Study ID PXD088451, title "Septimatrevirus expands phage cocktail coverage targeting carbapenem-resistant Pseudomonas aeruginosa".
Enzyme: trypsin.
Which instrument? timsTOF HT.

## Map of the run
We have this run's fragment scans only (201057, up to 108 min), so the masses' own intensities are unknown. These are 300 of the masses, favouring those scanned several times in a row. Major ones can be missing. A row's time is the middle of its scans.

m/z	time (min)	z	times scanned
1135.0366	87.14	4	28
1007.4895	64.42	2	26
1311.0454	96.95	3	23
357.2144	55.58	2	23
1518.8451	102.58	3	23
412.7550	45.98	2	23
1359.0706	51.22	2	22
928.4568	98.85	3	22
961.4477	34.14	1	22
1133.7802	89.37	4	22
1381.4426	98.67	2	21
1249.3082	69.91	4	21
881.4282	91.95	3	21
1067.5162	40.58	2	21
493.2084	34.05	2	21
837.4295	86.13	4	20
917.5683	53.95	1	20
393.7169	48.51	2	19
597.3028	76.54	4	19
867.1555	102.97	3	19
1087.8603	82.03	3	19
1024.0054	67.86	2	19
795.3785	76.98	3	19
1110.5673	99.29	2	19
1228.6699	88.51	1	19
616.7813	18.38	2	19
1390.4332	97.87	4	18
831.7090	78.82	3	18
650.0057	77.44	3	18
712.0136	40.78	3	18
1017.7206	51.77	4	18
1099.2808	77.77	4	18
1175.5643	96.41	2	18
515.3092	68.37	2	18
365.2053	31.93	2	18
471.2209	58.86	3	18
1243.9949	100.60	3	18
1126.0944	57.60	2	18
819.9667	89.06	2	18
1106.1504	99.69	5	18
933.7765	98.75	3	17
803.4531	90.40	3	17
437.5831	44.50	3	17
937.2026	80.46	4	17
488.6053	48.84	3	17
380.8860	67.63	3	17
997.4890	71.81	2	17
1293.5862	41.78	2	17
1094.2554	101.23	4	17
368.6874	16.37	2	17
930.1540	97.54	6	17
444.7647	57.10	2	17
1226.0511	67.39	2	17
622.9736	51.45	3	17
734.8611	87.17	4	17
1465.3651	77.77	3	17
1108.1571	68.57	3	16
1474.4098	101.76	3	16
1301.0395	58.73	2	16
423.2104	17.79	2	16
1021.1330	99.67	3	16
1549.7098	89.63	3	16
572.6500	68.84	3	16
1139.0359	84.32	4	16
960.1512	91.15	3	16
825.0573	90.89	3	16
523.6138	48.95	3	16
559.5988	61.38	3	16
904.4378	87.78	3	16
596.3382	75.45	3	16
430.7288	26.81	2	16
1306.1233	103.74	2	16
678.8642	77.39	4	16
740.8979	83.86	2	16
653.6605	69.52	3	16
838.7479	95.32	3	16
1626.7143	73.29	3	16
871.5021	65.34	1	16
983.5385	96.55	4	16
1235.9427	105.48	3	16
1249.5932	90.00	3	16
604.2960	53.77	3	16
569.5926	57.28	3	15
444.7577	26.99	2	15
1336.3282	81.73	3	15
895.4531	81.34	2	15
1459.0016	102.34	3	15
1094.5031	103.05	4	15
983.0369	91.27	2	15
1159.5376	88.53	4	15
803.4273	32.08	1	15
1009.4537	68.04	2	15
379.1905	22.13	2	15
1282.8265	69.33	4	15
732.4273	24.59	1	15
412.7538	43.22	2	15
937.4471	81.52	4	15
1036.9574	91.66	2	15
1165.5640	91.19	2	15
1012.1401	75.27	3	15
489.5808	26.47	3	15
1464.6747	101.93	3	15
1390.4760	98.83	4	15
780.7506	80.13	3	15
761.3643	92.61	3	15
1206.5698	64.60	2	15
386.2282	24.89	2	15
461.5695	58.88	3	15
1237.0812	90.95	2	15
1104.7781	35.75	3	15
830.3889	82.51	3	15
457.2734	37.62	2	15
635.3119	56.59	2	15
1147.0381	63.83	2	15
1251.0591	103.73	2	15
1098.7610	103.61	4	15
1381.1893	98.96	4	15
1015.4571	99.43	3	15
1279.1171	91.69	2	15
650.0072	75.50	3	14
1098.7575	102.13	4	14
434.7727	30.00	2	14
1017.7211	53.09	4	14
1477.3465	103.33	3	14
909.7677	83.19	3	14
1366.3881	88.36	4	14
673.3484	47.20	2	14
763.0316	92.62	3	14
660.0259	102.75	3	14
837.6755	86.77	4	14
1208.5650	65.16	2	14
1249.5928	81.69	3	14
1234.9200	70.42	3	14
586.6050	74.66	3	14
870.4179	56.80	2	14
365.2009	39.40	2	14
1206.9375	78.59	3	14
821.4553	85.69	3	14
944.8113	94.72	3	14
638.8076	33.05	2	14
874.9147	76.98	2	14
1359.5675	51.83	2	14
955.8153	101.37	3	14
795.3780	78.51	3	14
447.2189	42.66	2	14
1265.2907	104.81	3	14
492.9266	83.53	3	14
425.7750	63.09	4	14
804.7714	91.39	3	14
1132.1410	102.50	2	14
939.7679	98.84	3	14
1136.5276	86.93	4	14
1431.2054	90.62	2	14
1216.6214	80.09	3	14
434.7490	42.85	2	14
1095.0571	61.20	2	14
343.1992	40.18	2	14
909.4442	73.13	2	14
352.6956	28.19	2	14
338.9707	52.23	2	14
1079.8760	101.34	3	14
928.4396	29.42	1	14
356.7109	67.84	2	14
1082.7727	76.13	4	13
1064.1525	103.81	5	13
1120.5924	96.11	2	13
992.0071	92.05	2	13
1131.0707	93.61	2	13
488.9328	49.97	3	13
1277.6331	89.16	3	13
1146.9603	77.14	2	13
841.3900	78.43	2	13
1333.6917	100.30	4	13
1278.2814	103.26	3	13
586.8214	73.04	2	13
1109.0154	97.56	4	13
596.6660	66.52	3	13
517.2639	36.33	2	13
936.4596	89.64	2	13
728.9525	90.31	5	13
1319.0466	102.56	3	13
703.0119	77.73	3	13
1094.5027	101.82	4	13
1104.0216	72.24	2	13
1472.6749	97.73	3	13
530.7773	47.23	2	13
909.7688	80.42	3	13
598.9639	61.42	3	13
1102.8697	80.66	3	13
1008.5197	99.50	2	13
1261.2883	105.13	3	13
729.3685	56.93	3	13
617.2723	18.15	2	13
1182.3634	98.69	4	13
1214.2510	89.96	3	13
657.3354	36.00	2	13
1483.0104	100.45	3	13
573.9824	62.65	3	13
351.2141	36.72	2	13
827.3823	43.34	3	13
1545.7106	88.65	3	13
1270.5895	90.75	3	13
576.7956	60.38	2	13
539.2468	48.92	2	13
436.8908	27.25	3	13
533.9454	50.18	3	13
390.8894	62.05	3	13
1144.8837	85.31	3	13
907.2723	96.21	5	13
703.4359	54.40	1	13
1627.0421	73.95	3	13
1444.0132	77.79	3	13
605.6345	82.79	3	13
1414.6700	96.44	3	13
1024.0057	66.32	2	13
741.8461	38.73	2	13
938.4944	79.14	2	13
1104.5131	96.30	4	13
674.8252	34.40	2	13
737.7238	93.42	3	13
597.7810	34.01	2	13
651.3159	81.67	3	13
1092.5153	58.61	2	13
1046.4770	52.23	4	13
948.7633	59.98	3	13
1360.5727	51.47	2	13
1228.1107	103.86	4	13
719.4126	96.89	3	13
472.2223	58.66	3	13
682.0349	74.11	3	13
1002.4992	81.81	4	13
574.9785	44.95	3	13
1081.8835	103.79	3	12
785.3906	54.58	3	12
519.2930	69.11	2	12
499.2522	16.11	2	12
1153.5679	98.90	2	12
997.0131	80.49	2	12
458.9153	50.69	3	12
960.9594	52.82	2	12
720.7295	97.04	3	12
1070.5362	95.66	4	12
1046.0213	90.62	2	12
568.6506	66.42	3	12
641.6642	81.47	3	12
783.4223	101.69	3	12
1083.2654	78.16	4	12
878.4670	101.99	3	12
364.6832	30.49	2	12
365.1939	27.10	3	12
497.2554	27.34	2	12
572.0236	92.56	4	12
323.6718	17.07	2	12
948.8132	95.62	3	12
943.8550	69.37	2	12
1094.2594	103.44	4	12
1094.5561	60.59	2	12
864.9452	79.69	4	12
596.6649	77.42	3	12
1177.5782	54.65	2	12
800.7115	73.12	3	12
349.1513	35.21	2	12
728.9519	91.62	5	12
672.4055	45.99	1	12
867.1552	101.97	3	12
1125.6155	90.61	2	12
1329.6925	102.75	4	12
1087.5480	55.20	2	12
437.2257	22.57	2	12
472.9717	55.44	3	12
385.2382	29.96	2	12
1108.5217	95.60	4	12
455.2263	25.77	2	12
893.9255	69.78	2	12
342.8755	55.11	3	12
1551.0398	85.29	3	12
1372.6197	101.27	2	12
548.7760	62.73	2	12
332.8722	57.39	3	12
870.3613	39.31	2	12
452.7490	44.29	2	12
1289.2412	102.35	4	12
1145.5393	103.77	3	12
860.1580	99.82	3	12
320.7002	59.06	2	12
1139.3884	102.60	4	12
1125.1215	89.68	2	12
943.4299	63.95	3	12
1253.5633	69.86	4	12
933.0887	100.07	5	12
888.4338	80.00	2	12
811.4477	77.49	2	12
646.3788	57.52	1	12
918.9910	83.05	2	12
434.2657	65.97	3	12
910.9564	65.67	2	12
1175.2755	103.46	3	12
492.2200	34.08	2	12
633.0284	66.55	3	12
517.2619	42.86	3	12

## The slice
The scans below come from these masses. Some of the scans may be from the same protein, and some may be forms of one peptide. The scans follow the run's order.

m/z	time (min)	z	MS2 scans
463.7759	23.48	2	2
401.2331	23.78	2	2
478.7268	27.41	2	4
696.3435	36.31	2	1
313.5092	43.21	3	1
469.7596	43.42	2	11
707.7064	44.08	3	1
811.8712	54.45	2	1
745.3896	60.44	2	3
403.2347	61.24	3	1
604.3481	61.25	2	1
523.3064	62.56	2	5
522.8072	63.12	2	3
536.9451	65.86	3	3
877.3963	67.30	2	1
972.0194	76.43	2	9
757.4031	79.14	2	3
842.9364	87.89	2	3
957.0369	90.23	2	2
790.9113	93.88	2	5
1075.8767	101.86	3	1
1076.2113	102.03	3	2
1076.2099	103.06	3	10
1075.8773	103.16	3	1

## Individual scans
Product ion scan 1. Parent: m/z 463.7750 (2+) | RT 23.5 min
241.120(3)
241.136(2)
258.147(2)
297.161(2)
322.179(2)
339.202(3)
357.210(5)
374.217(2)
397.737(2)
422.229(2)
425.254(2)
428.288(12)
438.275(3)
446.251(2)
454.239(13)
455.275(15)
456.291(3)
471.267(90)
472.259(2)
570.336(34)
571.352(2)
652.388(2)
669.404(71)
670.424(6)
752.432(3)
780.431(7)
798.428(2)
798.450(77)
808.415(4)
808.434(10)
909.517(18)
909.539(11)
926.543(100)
Proposed sequence: KEVVPQAR, 98%
Annotation: {"374.217": "y3", "471.267": "y4", "570.336": "y5", "669.404": "y6", "798.450": "y7", "258.147": "b2", "357.210": "b3", "752.432": "b7", "454.239": "y4-NH3", "652.388": "y6-NH3", "780.431": "y7-H2O", "241.120": "b2-NH3", "339.202": "b3-H2O", "438.275": "b4-H2O", "926.543": "precursor"}

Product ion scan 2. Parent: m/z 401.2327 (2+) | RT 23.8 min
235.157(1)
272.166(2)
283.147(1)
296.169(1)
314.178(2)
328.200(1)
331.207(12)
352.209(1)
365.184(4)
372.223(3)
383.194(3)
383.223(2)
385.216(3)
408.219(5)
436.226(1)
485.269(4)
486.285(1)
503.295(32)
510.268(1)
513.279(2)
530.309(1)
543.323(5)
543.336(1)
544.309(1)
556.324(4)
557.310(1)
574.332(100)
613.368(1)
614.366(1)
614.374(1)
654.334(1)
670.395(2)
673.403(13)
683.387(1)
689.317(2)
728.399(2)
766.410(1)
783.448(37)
Proposed sequence: QVATAGVR, 85%
Annotation: {"331.207": "y3", "503.295": "y5", "574.332": "y6", "673.403": "y7", "314.178": "y3-NH3", "385.216": "y4-NH3", "556.324": "y6-H2O", "557.310": "y6-NH3", "328.200": "y7-H2O++", "383.194": "b4-NH3", "510.268": "b6-H2O"}

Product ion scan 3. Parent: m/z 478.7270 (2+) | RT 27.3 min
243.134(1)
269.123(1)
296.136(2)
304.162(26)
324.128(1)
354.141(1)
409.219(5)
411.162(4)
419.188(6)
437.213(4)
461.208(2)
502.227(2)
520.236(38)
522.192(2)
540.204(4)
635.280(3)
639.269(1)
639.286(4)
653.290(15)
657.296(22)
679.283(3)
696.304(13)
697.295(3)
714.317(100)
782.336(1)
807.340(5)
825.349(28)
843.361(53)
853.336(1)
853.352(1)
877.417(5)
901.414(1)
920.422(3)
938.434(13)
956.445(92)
Proposed sequence: LEGHTDER, 99%
Annotation: {"304.162": "y2", "419.188": "y3", "520.236": "y4", "657.296": "y5", "714.317": "y6", "843.361": "y7", "243.134": "b2", "437.213": "b4", "653.290": "b6", "782.336": "b7", "502.227": "y4-H2O", "639.286": "y5-H2O", "696.304": "y6-H2O", "697.295": "y6-NH3", "825.349": "y7-H2O", "635.280": "b6-H2O", "409.219": "a4", "956.445": "precursor", "296.136": "GHT internal", "324.128": "EGH internal", "354.141": "HTD internal", "411.162": "GHTD internal"}

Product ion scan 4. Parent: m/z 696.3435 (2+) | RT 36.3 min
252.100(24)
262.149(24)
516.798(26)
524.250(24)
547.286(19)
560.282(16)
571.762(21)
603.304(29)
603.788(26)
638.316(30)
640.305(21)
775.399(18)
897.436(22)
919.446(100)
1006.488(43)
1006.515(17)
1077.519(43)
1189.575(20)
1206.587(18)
Proposed sequence: VSQASGSVEGLDSR, 90%
Annotation: {"262.149": "y2", "547.286": "y5", "775.399": "y7", "919.446": "y9", "1006.488": "y10", "1077.519": "y11"}

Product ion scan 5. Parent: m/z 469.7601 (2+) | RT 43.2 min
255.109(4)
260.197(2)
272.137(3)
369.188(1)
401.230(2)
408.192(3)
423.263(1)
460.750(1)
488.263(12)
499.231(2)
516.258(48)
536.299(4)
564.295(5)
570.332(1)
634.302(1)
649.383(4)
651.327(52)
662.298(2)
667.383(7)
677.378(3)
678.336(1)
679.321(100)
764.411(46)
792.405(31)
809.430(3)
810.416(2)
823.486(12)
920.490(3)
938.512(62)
Proposed sequence: DRPFYIK, 99%
Source protein: Phage protein (A0A6M4B7D8, Pseudomonas phage Epa15)
Annotation: {"260.197": "y2", "423.263": "y3", "570.332": "y4", "667.383": "y5", "823.486": "y6", "272.137": "b2", "369.188": "b3", "516.258": "b4", "679.321": "b5", "792.405": "b6", "255.109": "b2-NH3", "499.231": "b4-NH3", "662.298": "b5-NH3", "488.263": "a4", "651.327": "a5", "764.411": "a6", "460.750": "precursor-H2O++", "938.512": "precursor", "401.230": "RPF internal", "408.192": "PFY internal", "564.295": "RPFY internal"}

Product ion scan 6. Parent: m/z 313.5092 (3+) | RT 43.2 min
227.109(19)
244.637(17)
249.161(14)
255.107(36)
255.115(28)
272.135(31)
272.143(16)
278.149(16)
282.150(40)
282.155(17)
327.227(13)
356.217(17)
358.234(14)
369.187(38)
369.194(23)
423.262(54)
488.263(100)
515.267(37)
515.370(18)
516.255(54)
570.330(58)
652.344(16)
The same neutral mass as scan 5, in a different charge state and at about the same time. Shared peaks include that scan's b2, b3, b4, y3 and y4.
Proposed sequence: DRPFYIK, 75%
Source protein: Phage protein (A0A6M4B7D8, Pseudomonas phage Epa15), if the peptide is right
Annotation: {"423.262": "y3", "570.330": "y4", "272.135": "b2", "369.187": "b3", "516.255": "b4", "255.107": "b2-NH3", "488.263": "a4"}

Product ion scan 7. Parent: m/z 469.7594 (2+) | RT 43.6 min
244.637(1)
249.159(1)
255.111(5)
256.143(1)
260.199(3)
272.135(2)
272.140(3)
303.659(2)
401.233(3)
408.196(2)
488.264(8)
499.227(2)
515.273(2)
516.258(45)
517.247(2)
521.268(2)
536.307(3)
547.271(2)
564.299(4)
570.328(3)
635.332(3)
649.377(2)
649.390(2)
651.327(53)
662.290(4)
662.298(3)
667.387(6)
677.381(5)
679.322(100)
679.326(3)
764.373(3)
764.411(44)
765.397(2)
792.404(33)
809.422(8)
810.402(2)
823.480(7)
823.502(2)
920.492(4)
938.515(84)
Same precursor as scan 5 and at about the same time. Shared peaks include that scan's b2, b4, b5, b6, y2, y4, y5 and y6.
Proposed sequence: DRPFYIK, 99%
Source protein: Phage protein (A0A6M4B7D8, Pseudomonas phage Epa15)
Annotation: {"260.199": "y2", "570.328": "y4", "667.387": "y5", "823.480": "y6", "272.135": "b2", "516.258": "b4", "679.322": "b5", "792.404": "b6", "255.111": "b2-NH3", "499.227": "b4-NH3", "662.290": "b5-NH3", "488.264": "a4", "651.327": "a5", "764.411": "a6", "938.515": "precursor", "401.233": "RPF internal", "408.196": "PFY internal"}

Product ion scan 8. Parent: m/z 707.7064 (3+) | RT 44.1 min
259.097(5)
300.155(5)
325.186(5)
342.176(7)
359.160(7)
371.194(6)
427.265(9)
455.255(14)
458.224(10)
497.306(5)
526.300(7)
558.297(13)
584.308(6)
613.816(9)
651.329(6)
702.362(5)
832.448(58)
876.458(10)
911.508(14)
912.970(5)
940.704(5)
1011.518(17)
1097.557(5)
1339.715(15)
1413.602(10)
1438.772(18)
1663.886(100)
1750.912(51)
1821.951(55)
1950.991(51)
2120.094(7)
Proposed sequence: VAEASPQVLEGEPQKPQTGR, 99%
Annotation: {"558.297": "y5", "911.508": "y8", "1097.557": "y10", "613.816": "y11++", "1339.715": "y12", "1438.772": "y13", "1663.886": "y15", "832.448": "y15++", "1750.912": "y16", "1821.951": "y17", "1950.991": "y18", "1011.518": "y19++", "300.155": "b3", "371.194": "b4", "458.224": "b5", "325.186": "PQV internal", "359.160": "AEAS internal"}

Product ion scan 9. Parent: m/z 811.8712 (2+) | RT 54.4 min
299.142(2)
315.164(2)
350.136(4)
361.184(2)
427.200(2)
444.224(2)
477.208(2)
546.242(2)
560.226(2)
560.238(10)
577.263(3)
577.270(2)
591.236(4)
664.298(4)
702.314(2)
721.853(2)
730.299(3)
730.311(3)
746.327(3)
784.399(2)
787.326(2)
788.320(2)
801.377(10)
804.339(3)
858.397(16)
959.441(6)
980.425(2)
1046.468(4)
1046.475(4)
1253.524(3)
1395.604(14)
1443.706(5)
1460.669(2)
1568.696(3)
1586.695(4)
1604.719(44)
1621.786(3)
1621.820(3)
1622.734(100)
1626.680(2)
Proposed sequence: QVSFDSTGPLDDEGR, 50%; alternatively QVSFDSTGPIDDEGR, 50%
Leucine and isoleucine cannot be told apart here.
Annotation (best match): {"361.184": "y3", "591.236": "y5", "801.377": "y7", "858.397": "y8", "959.441": "y9", "1046.475": "y10", "1395.604": "y13", "315.164": "b3", "577.263": "b5", "664.298": "b6", "444.224": "b4-H2O", "560.238": "b5-NH3", "1622.734": "precursor", "350.136": "SFD internal"}

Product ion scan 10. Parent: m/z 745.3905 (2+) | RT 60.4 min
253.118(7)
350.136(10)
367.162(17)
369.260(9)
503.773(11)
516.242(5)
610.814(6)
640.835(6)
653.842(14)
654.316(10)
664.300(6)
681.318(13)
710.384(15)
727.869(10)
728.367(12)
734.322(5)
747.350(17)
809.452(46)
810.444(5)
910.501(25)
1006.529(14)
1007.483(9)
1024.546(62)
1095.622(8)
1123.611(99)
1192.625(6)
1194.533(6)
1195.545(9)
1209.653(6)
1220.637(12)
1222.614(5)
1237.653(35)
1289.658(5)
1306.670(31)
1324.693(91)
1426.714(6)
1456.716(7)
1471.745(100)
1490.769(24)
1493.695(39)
Proposed sequence: VIRPDEVTNVNSF, 99%
Source protein: Phage protein (A0A6M4B7D8, Pseudomonas phage Epa15)
Annotation: {"253.118": "y2", "367.162": "y3", "681.318": "y6", "369.260": "b3", "710.384": "b6", "809.452": "b7", "910.501": "b8", "1024.546": "b9", "1123.611": "b10", "1237.653": "b11", "1324.693": "b12", "350.136": "y3-NH3", "664.300": "y6-NH3", "1006.529": "b9-H2O", "503.773": "b9-H2O++", "1220.637": "b11-NH3", "610.814": "b11-NH3++", "1306.670": "b12-H2O", "653.842": "b12-H2O++", "1095.622": "a10", "1209.653": "a11"}

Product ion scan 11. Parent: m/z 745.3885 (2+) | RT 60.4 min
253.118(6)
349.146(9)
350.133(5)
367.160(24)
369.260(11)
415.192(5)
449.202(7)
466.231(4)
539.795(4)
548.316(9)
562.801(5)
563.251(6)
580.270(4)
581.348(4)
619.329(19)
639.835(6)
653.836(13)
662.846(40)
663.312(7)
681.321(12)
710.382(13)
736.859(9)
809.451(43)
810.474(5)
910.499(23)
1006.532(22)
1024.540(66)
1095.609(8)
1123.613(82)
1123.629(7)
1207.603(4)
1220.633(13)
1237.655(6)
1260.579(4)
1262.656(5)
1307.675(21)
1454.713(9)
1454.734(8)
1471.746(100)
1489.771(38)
Same precursor as scan 10 and at about the same time. Recurring here: that scan's b7, b8, b9, b10, b11, y2, y3 and y6.
Proposed sequence: VIRPDEVTNVNSF, 99%
Source protein: Phage protein (A0A6M4B7D8, Pseudomonas phage Epa15)
Annotation: {"253.118": "y2", "367.160": "y3", "466.231": "y4", "580.270": "y5", "681.321": "y6", "369.260": "b3", "581.348": "b5", "710.382": "b6", "809.451": "b7", "910.499": "b8", "1024.540": "b9", "1123.613": "b10", "1237.655": "b11", "619.329": "b11++", "662.846": "b12++", "349.146": "y3-H2O", "350.133": "y3-NH3", "449.202": "y4-NH3", "563.251": "y5-NH3", "663.312": "y6-H2O", "1260.579": "y11-NH3", "1006.532": "b9-H2O", "1220.633": "b11-NH3", "1307.675": "b12-NH3", "653.836": "b12-H2O++", "1095.609": "a10", "1489.771": "precursor", "415.192": "NVNS internal"}

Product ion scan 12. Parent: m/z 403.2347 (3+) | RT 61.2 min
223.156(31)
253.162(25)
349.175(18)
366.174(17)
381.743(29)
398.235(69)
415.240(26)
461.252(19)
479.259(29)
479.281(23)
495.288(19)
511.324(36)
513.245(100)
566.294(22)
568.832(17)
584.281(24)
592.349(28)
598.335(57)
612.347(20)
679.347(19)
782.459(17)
Proposed sequence: AFEVHILPPGK, 99%
Annotation: {"398.235": "y4", "511.324": "y5", "495.288": "y9++", "568.832": "y10++", "584.281": "b5", "679.347": "b6-H2O", "366.174": "EVH internal", "479.259": "EVHI internal", "513.245": "FEVH internal"}

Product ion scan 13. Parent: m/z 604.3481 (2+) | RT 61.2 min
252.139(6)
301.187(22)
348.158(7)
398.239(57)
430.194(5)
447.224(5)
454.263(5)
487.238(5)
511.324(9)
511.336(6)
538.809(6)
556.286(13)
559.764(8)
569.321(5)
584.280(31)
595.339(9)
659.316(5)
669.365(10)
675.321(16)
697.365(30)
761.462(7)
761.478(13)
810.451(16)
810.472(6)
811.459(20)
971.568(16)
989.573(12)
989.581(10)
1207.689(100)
The same neutral mass as scan 12, at another charge and at about the same time. Shared peaks include that scan's b5, y4 and y5.
Proposed sequence: AFEVHILPPGK, 99%
Annotation: {"301.187": "y3", "398.239": "y4", "511.324": "y5", "761.462": "y7", "989.581": "y9", "348.158": "b3", "447.224": "b4", "584.280": "b5", "697.365": "b6", "810.451": "b7", "454.263": "b8++", "971.568": "y9-H2O", "556.286": "a5", "595.339": "precursor-H2O++", "1207.689": "precursor"}

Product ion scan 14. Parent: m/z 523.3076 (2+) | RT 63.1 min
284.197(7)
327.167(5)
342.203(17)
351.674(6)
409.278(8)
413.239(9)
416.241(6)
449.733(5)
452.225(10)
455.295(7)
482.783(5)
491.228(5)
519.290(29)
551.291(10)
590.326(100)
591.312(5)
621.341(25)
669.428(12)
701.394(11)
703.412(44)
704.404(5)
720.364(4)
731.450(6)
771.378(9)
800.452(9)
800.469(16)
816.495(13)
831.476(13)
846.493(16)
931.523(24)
Proposed sequence: LDLLASGSIR with an M+1 precursor, 99%
Annotation: {"519.290": "y5", "590.326": "y6", "703.412": "y7", "816.495": "y8", "931.523": "y9", "342.203": "b3", "413.239": "DLLA internal"}

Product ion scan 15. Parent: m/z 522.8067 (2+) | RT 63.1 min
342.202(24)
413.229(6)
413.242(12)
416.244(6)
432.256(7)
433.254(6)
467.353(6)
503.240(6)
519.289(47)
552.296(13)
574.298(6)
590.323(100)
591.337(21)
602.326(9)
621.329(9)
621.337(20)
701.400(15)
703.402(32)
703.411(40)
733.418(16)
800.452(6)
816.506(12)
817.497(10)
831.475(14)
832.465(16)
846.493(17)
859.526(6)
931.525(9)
Proposed sequence: LDLLASGSIR, 98%
Annotation: {"432.256": "y4", "519.289": "y5", "590.323": "y6", "703.411": "y7", "816.506": "y8", "931.525": "y9", "342.202": "b3", "413.242": "DLLA internal"}

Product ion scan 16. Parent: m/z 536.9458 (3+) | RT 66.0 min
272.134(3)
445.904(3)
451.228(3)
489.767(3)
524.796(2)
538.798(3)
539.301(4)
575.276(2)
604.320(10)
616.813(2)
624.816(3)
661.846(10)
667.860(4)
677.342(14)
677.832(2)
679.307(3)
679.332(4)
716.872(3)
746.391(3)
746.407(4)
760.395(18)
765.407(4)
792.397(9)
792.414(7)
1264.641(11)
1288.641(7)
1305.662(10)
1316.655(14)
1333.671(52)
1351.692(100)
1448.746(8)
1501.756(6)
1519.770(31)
Against scan 5, this peptide measures about 670.31 Da heavier. Shared peaks include scan 5's b2, b5 and b6.
Proposed sequence: DRPFYIK[+57.0215]VMGSPAA, 70%
Source protein: Phage protein (A0A6M4B7D8, Pseudomonas phage Epa15), if the peptide is right
Annotation: {"272.134": "b2", "679.332": "b5", "792.397": "b6", "538.798": "b8++", "604.320": "b9++", "1264.641": "b10", "1351.692": "b11", "1448.746": "b12", "1519.770": "b13", "760.395": "b13++", "1333.671": "b11-H2O", "1501.756": "b13-H2O", "539.301": "b8++ isotope"}

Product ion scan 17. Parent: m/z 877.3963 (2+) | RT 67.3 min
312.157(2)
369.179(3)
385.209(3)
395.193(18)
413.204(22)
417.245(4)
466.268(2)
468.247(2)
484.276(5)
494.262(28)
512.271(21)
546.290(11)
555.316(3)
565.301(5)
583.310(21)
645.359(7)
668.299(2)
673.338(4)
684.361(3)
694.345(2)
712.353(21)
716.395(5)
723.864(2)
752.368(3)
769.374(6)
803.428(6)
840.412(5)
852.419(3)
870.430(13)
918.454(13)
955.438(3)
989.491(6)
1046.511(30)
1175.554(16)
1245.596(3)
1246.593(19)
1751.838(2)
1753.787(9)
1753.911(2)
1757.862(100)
Proposed sequence: GGDWSNDGLLASDGSFR, 60%
Annotation: {"668.299": "y6", "852.419": "y8", "1753.787": "precursor"}

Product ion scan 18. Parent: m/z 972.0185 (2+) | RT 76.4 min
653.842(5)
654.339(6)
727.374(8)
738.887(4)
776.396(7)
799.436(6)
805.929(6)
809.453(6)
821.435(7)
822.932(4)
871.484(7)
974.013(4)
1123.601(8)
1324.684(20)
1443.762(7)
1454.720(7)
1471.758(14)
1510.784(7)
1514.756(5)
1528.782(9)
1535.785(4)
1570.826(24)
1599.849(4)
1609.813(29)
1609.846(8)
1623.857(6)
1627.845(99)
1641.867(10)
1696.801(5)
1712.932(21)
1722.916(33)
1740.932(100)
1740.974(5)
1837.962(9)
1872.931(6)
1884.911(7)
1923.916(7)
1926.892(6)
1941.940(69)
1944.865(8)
Against scan 10, this peptide measures about 453.26 Da heavier. Shared peaks include scan 10's b7, b10 and b12.
Proposed sequence: VIRPDEVTNVNSFVGIPS, 90%
Source protein: Phage protein (A0A6M4B7D8, Pseudomonas phage Epa15)
Annotation: {"809.453": "b7", "1123.601": "b10", "1324.684": "b12", "1471.758": "b13", "1570.826": "b14", "1627.845": "b15", "1740.932": "b16", "653.842": "b12-H2O++", "654.339": "b12-NH3++", "1454.720": "b13-NH3", "727.374": "b13-H2O++", "1609.846": "b15-H2O", "1722.916": "b16-H2O", "1443.762": "a13", "1599.849": "a15", "1712.932": "a16"}

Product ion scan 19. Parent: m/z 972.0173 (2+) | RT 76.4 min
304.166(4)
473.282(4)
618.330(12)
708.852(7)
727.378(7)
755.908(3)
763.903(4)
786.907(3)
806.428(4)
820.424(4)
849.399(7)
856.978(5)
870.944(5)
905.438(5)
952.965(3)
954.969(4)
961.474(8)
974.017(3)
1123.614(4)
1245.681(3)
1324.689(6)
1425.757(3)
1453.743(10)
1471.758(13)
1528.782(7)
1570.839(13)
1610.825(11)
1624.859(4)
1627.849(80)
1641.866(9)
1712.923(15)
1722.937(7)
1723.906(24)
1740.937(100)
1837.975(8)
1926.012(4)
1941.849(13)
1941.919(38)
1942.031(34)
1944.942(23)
Same precursor as scan 18 and at about the same time. The peaks in common include scan 18's b10, b12, b13, b14, b15 and b16.
Proposed sequence: VIRPDEVTNVNSFVGIPS, 90%
Source protein: Phage protein (A0A6M4B7D8, Pseudomonas phage Epa15)
Annotation: {"820.424": "y8", "1123.614": "b10", "1324.689": "b12", "1471.758": "b13", "1570.839": "b14", "1627.849": "b15", "1740.937": "b16", "1837.975": "b17", "1453.743": "b13-H2O", "727.378": "b13-H2O++", "1610.825": "b15-NH3", "1722.937": "b16-H2O", "1723.906": "b16-NH3", "304.166": "FVG internal"}

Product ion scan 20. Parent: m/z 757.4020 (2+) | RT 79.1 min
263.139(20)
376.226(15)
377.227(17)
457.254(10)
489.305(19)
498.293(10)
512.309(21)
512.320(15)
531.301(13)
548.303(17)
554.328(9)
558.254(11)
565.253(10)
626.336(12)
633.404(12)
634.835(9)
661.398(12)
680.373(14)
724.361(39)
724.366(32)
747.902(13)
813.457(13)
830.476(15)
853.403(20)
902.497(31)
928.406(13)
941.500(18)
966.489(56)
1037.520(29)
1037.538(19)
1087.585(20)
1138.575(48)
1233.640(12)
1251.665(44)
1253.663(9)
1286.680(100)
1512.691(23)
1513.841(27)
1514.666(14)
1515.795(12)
Proposed sequence: YVITALEYDLASR, 99%
Source protein: Phage protein (A0A6M4B7D8, Pseudomonas phage Epa15)
Annotation: {"724.361": "y6", "853.403": "y7", "966.489": "y8", "1037.520": "y9", "1138.575": "y10", "1251.665": "y11", "626.336": "y11++", "263.139": "b2", "376.226": "b3", "548.303": "b5", "661.398": "b6", "1233.640": "y11-H2O"}

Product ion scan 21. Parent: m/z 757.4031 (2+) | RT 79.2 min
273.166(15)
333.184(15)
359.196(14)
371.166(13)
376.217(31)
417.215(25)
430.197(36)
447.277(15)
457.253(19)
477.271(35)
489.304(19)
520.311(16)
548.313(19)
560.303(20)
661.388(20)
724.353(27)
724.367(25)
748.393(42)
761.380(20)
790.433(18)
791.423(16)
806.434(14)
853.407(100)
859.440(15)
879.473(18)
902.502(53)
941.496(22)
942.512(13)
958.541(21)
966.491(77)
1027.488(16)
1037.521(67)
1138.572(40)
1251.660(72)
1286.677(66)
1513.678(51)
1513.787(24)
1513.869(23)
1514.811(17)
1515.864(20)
Same precursor as scan 20 and at about the same time. Recurring here: scan 20's b5, b6, y6, y7, y8, y9, y10 and y11.
Proposed sequence: YVITALEYDLASR, 99%
Source protein: Phage protein (A0A6M4B7D8, Pseudomonas phage Epa15)
Annotation: {"333.184": "y3", "724.367": "y6", "853.407": "y7", "966.491": "y8", "1037.521": "y9", "1138.572": "y10", "1251.660": "y11", "376.217": "b3", "477.271": "b4", "548.313": "b5", "661.388": "b6", "790.433": "b7", "520.311": "a5", "748.393": "precursor-H2O++", "1513.787": "precursor"}

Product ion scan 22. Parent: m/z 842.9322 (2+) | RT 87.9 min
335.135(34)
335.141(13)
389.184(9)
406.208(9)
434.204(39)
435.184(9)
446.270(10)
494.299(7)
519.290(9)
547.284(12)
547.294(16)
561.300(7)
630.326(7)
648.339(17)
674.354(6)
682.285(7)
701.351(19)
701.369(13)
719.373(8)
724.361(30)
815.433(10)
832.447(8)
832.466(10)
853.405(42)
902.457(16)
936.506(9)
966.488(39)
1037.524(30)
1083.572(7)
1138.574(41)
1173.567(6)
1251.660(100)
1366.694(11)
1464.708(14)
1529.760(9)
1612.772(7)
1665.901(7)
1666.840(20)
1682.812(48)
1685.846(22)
Relative to scan 21, this peptide measures about 171.06 Da heavier. Recurring here: that scan's y6, y7, y8, y9, y10 and y11. Shifted by that mass: that scan's b3 to 547.284 (b5 here), b4 to 648.339 (b6 here), b5 to 719.373 (b7 here).
Proposed sequence: GNYVITALEYDLASR, 99%
Source protein: Phage protein (A0A6M4B7D8, Pseudomonas phage Epa15)
Annotation: {"446.270": "y4", "561.300": "y5", "724.361": "y6", "853.405": "y7", "966.488": "y8", "1037.524": "y9", "1138.574": "y10", "1251.660": "y11", "335.135": "b3", "434.204": "b4", "547.284": "b5", "648.339": "b6", "719.373": "b7", "630.326": "b6-H2O", "701.369": "b7-H2O", "815.433": "b8-NH3", "406.208": "a4", "519.290": "a5"}

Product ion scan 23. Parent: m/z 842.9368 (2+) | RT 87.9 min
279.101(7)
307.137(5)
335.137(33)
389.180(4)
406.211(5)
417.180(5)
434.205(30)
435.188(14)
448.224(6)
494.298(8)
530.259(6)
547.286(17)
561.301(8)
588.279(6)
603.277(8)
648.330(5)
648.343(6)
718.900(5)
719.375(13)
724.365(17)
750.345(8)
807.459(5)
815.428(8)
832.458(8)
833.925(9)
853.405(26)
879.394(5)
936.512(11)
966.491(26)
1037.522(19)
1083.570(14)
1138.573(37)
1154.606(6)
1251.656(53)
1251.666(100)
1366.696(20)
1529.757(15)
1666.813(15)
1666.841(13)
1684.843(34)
The same precursor as scan 22 and at about the same time. The peaks in common include that scan's b7, y5, y6, y7, y8, y9, y10 and y11.
Proposed sequence: GNYVITALEYDLASR, 98%
Source protein: Phage protein (A0A6M4B7D8, Pseudomonas phage Epa15)
Annotation: {"561.301": "y5", "724.365": "y6", "853.405": "y7", "966.491": "y8", "1037.522": "y9", "1138.573": "y10", "1251.656": "y11", "335.137": "b3", "434.205": "b4", "547.286": "b5", "648.330": "b6", "719.375": "b7", "832.458": "b8", "417.180": "b4-NH3", "530.259": "b5-NH3", "815.428": "b8-NH3", "307.137": "a3", "406.211": "a4", "833.925": "precursor-H2O++"}

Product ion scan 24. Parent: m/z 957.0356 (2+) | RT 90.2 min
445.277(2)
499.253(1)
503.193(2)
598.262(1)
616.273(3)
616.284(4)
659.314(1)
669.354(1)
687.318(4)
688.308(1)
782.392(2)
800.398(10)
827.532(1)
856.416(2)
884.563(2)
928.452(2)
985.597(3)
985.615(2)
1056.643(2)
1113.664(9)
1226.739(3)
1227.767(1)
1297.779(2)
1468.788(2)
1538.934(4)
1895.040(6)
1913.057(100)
Proposed sequence: TIQADGTLGAKAVIELANK, 90%; alternatively GMNAQLAIGATGVALVAAGVK with an M+1 precursor, 5%
The evidence is split between these peptides.
Annotation (best match): {"445.277": "y4", "985.597": "y9", "1056.643": "y10", "1113.664": "y11", "1226.739": "y12", "687.318": "b7", "800.398": "b8", "928.452": "b10", "1468.788": "b15", "782.392": "b8-H2O", "1913.057": "precursor"}

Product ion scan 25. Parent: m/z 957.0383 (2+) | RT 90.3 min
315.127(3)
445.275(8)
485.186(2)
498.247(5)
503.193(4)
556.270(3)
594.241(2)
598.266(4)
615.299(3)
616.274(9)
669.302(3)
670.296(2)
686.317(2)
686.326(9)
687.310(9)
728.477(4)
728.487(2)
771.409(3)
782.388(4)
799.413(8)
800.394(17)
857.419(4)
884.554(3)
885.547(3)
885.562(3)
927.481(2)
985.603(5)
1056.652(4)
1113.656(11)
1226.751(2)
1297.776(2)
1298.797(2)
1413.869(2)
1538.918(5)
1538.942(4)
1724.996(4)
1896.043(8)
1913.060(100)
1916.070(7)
The same precursor as scan 24 and at about the same time. The peaks in common include scan 24's y4, y9, y10, y11 and y12.
Proposed sequence: TIQADGTLGAKAVIELANK, 90%
Annotation: {"445.275": "y4", "985.603": "y9", "1056.652": "y10", "1113.656": "y11", "1226.751": "y12", "857.419": "b9", "670.296": "b7-NH3", "1913.060": "precursor"}
Probably co-isolated: GMNAQLAIGATGVALVAAGVK [z=2] - b7 686.326, b8 799.413, y10 884.554, y15 1297.776, y17 1538.918

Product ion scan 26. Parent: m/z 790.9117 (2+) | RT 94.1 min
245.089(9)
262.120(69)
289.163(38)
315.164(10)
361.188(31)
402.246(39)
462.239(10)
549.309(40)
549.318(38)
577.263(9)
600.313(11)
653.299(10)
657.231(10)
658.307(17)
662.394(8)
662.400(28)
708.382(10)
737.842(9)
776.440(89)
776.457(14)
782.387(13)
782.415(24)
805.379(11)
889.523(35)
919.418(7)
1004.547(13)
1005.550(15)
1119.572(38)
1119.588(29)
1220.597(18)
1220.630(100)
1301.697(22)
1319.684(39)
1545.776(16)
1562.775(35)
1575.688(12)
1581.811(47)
Proposed sequence: FNVTDDLNLFLGGR, 99%
Annotation: {"289.163": "y3", "402.246": "y4", "549.318": "y5", "662.400": "y6", "776.440": "y7", "889.523": "y8", "1004.547": "y9", "1119.572": "y10", "1220.630": "y11", "1319.684": "y12", "262.120": "b2", "361.188": "b3", "462.239": "b4", "577.263": "b5", "805.379": "b7", "919.418": "b8", "1301.697": "y12-H2O", "245.089": "b2-NH3", "782.387": "precursor-NH3++", "1005.550": "y9 isotope"}

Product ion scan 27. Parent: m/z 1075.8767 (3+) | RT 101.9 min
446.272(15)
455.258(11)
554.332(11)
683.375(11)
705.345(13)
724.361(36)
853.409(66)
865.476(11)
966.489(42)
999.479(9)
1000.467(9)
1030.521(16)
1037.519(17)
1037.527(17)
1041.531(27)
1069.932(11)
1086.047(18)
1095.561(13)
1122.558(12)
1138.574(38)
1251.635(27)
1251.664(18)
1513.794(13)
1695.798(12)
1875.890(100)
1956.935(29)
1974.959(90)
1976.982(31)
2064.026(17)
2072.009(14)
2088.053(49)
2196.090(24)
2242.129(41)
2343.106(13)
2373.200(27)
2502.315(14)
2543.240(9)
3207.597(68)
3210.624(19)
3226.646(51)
Against scan 23, the neutral mass is about 1540.75 Da heavier. Shared peaks include that scan's y6, y7, y8, y9, y10 and y11. Shifted by that mass: scan 23's b3 to 1875.890 (b19 here), b4 to 1974.959 (b20 here), b5 to 2088.053 (b21 here), b8 to 2373.200 (b24 here).
Proposed sequence: VAGGVAVESLM[+15.9949]NPSVNGNYVITALEYDLASR, 99%
Source protein: Phage protein (A0A6M4B7D8, Pseudomonas phage Epa15)
Annotation: {"446.272": "y4", "724.361": "y6", "853.409": "y7", "966.489": "y8", "1037.527": "y9", "1138.574": "y10", "1251.664": "y11", "1513.794": "y13", "1041.531": "y19++", "2196.090": "y20", "2343.106": "y21", "2543.240": "y23", "455.258": "b6", "554.332": "b7", "683.375": "b8", "1030.521": "b11", "1875.890": "b19", "1974.959": "b20", "2088.053": "b21", "2373.200": "b24", "2064.026": "y19-H2O", "865.476": "b10-H2O", "1695.798": "b18-NH3", "1956.935": "b20-H2O", "2242.129": "b23-H2O"}

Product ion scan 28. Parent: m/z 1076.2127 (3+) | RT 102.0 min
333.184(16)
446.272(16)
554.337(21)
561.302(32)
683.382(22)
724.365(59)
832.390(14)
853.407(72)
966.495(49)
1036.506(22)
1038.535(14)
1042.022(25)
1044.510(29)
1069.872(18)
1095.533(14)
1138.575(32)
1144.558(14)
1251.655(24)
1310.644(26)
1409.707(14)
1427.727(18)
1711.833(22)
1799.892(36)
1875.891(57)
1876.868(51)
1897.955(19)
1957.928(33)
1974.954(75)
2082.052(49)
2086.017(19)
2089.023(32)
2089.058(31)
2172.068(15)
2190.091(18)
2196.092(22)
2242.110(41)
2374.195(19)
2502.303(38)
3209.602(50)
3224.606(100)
Relative to scan 27, this peptide measures about 1.01 Da heavier. Recurring here: scan 27's b7, b8, y4, y6, y7, y8, y10 and y11. Moved by the same mass, divided by the ion's charge: that scan's b19 to 1876.868, b21 to 2089.023, b24 to 2374.195, y19++ to 1042.022.
Proposed sequence: VAGGVAVESLM[+15.9949]NPSVN[+0.9840]GNYVITALEYDLASR, 65%; alternatively VAGGVAVESLM[+15.9949]NPSVNGN[+0.9840]YVITALEYDLASR, 20%; alternatively VAGGVAVESLM[+15.9949]NPSVNGNYVITALEYDLASR with an M+1 precursor, 5%
Source protein: Phage protein (A0A6M4B7D8, Pseudomonas phage Epa15)
Annotation (best match): {"333.184": "y3", "446.272": "y4", "561.302": "y5", "724.365": "y6", "853.407": "y7", "966.495": "y8", "1138.575": "y10", "1251.655": "y11", "1799.892": "y16", "1042.022": "y19++", "554.337": "b7", "683.382": "b8", "1144.558": "b12", "1427.727": "b15", "1876.868": "b19", "2089.023": "b21", "2190.091": "b22", "2374.195": "b24", "1310.644": "b14-H2O", "1409.707": "b15-H2O", "1957.928": "b20-H2O", "2172.068": "b22-H2O"}

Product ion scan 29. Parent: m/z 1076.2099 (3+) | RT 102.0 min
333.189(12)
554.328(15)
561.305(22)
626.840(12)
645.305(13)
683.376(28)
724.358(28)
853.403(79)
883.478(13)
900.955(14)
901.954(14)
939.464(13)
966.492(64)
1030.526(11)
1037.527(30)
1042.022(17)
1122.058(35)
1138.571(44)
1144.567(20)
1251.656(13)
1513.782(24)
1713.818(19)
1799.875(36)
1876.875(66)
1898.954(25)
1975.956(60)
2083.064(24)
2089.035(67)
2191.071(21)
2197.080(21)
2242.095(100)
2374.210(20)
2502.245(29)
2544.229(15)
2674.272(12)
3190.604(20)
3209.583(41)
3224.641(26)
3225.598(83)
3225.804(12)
Compared with scan 27, the neutral mass is about 1.00 Da heavier. Shared peaks include that scan's b11, y6, y7, y8, y9, y10, y11 and y13. Shifted by that mass, divided by the ion's charge: that scan's b19 to 1876.875, b20 to 1975.956, b21 to 2089.035, b24 to 2374.210, y19++ to 1042.022.
Proposed sequence: VAGGVAVESLM[+15.9949]NPSVN[+0.9840]GNYVITALEYDLASR, 80%; alternatively VAGGVAVESLM[+15.9949]NPSVNGN[+0.9840]YVITALEYDLASR, 15%
These differ only in where the modification sits.
Source protein: Phage protein (A0A6M4B7D8, Pseudomonas phage Epa15)
Annotation (best match): {"333.189": "y3", "561.305": "y5", "724.358": "y6", "853.403": "y7", "966.492": "y8", "1037.527": "y9", "1138.571": "y10", "1251.656": "y11", "1513.782": "y13", "1799.875": "y16", "1898.954": "y17", "2083.064": "y19", "1042.022": "y19++", "2197.080": "y20", "2544.229": "y23", "554.328": "b7", "683.376": "b8", "883.478": "b10", "1030.526": "b11", "1144.567": "b12", "1713.818": "b18", "1876.875": "b19", "1975.956": "b20", "2089.035": "b21", "2374.210": "b24"}

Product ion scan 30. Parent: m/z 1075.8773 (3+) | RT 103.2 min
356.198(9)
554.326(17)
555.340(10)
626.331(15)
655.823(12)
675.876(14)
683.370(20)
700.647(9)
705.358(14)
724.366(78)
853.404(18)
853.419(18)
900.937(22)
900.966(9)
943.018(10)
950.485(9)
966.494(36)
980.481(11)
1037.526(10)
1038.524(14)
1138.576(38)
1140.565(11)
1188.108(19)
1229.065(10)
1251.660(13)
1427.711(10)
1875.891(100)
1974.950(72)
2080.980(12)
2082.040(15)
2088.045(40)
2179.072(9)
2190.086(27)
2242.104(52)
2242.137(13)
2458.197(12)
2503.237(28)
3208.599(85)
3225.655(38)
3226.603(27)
Same precursor as scan 27. Recurring here: scan 27's b20, b21, y6, y7, y8, y9, y10 and y11.
Proposed sequence: VAGGVAVESLM[+15.9949]NPSVNGNYVITALEYDLASR, 90%
Source protein: Phage protein (A0A6M4B7D8, Pseudomonas phage Epa15)
Annotation: {"724.366": "y6", "853.404": "y7", "966.494": "y8", "1037.526": "y9", "1138.576": "y10", "1251.660": "y11", "626.331": "y11++", "675.876": "y12++", "2082.040": "y19", "554.326": "b7", "683.370": "b8", "1427.711": "b15", "1875.891": "b19", "1974.950": "b20", "2088.045": "b21", "2179.072": "y20-NH3", "2242.104": "b23-H2O"}

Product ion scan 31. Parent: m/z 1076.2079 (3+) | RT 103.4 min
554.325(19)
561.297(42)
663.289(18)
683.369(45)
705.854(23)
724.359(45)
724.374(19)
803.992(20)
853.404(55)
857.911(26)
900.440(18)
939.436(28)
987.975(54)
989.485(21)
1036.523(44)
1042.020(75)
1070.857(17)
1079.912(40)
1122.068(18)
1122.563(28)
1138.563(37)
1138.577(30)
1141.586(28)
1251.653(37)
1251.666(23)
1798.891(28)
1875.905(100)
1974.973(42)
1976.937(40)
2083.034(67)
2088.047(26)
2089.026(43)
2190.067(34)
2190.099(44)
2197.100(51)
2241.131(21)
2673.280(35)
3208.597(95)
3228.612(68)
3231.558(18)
Relative to scan 30, the neutral mass is about 0.99 Da heavier. Shared peaks include that scan's b7, b8, y6, y7, y10 and y11. Moved by the same mass: that scan's b21 to 2089.026, y19 to 2083.034.
Proposed sequence: VAGGVAVESLM[+15.9949]NPSVN[+0.9840]GNYVITALEYDLASR, 55%; alternatively VAGGVAVESLM[+15.9949]NPSVNGN[+0.9840]YVITALEYDLASR, 20%
These differ only in where the modification sits.
Source protein: Phage protein (A0A6M4B7D8, Pseudomonas phage Epa15), if the peptide is right
Annotation (best match): {"561.297": "y5", "724.359": "y6", "853.404": "y7", "1138.577": "y10", "1251.653": "y11", "900.440": "y16++", "2083.034": "y19", "1042.020": "y19++", "2673.280": "y24", "554.325": "b7", "683.369": "b8", "2089.026": "b21", "2190.067": "b22", "2197.100": "b23-CH4SO"}

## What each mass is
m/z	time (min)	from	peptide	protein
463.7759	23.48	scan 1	KEVVPQAR	-
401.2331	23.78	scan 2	QVATAGVR	-
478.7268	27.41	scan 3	LEGHTDER	-
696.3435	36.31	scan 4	VSQASGSVEGLDSR	-
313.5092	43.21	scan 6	DRPFYIK (uncertain)	Phage protein (A0A6M4B7D8), if the peptide is right
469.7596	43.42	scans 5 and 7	DRPFYIK	Phage protein (A0A6M4B7D8)
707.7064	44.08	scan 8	VAEASPQVLEGEPQKPQTGR	-
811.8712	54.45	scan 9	QVSFDSTGPLDDEGR (I or L uncertain)	-
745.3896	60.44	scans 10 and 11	VIRPDEVTNVNSF	Phage protein (A0A6M4B7D8)
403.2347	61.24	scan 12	AFEVHILPPGK	-
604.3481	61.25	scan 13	AFEVHILPPGK	-
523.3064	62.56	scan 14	LDLLASGSIR with an M+1 precursor	-
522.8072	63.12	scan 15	LDLLASGSIR	-
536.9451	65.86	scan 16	DRPFYIK[+57.0215]VMGSPAA (uncertain)	Phage protein (A0A6M4B7D8), if the peptide is right
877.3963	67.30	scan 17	GGDWSNDGLLASDGSFR (uncertain)	-
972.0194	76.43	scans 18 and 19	VIRPDEVTNVNSFVGIPS	Phage protein (A0A6M4B7D8)
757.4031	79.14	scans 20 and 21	YVITALEYDLASR	Phage protein (A0A6M4B7D8)
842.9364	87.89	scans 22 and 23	GNYVITALEYDLASR	Phage protein (A0A6M4B7D8)
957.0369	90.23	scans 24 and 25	TIQADGTLGAKAVIELANK	-
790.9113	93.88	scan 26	FNVTDDLNLFLGGR	-
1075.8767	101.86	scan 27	VAGGVAVESLM[+15.9949]NPSVNGNYVITALEYDLASR	Phage protein (A0A6M4B7D8)
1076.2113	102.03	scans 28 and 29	VAGGVAVESLM[+15.9949]NPSVN[+0.9840]GNYVITALEYDLASR (site uncertain)	Phage protein (A0A6M4B7D8)
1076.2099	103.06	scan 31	VAGGVAVESLM[+15.9949]NPSVN[+0.9840]GNYVITALEYDLASR (uncertain)	Phage protein (A0A6M4B7D8), if the peptide is right
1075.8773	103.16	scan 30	VAGGVAVESLM[+15.9949]NPSVNGNYVITALEYDLASR	Phage protein (A0A6M4B7D8)

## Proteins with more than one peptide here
- Scans 5, 7, 10, 11, 18, 19, 20, 21, 22, 23, 27, 28, 29 and 30: 6 peptides of Phage protein (A0A6M4B7D8, Pseudomonas phage Epa15). These scans cover residues 208-225 and 243-280 of its 287 residues. Scans 6, 16 and 31 may belong here too.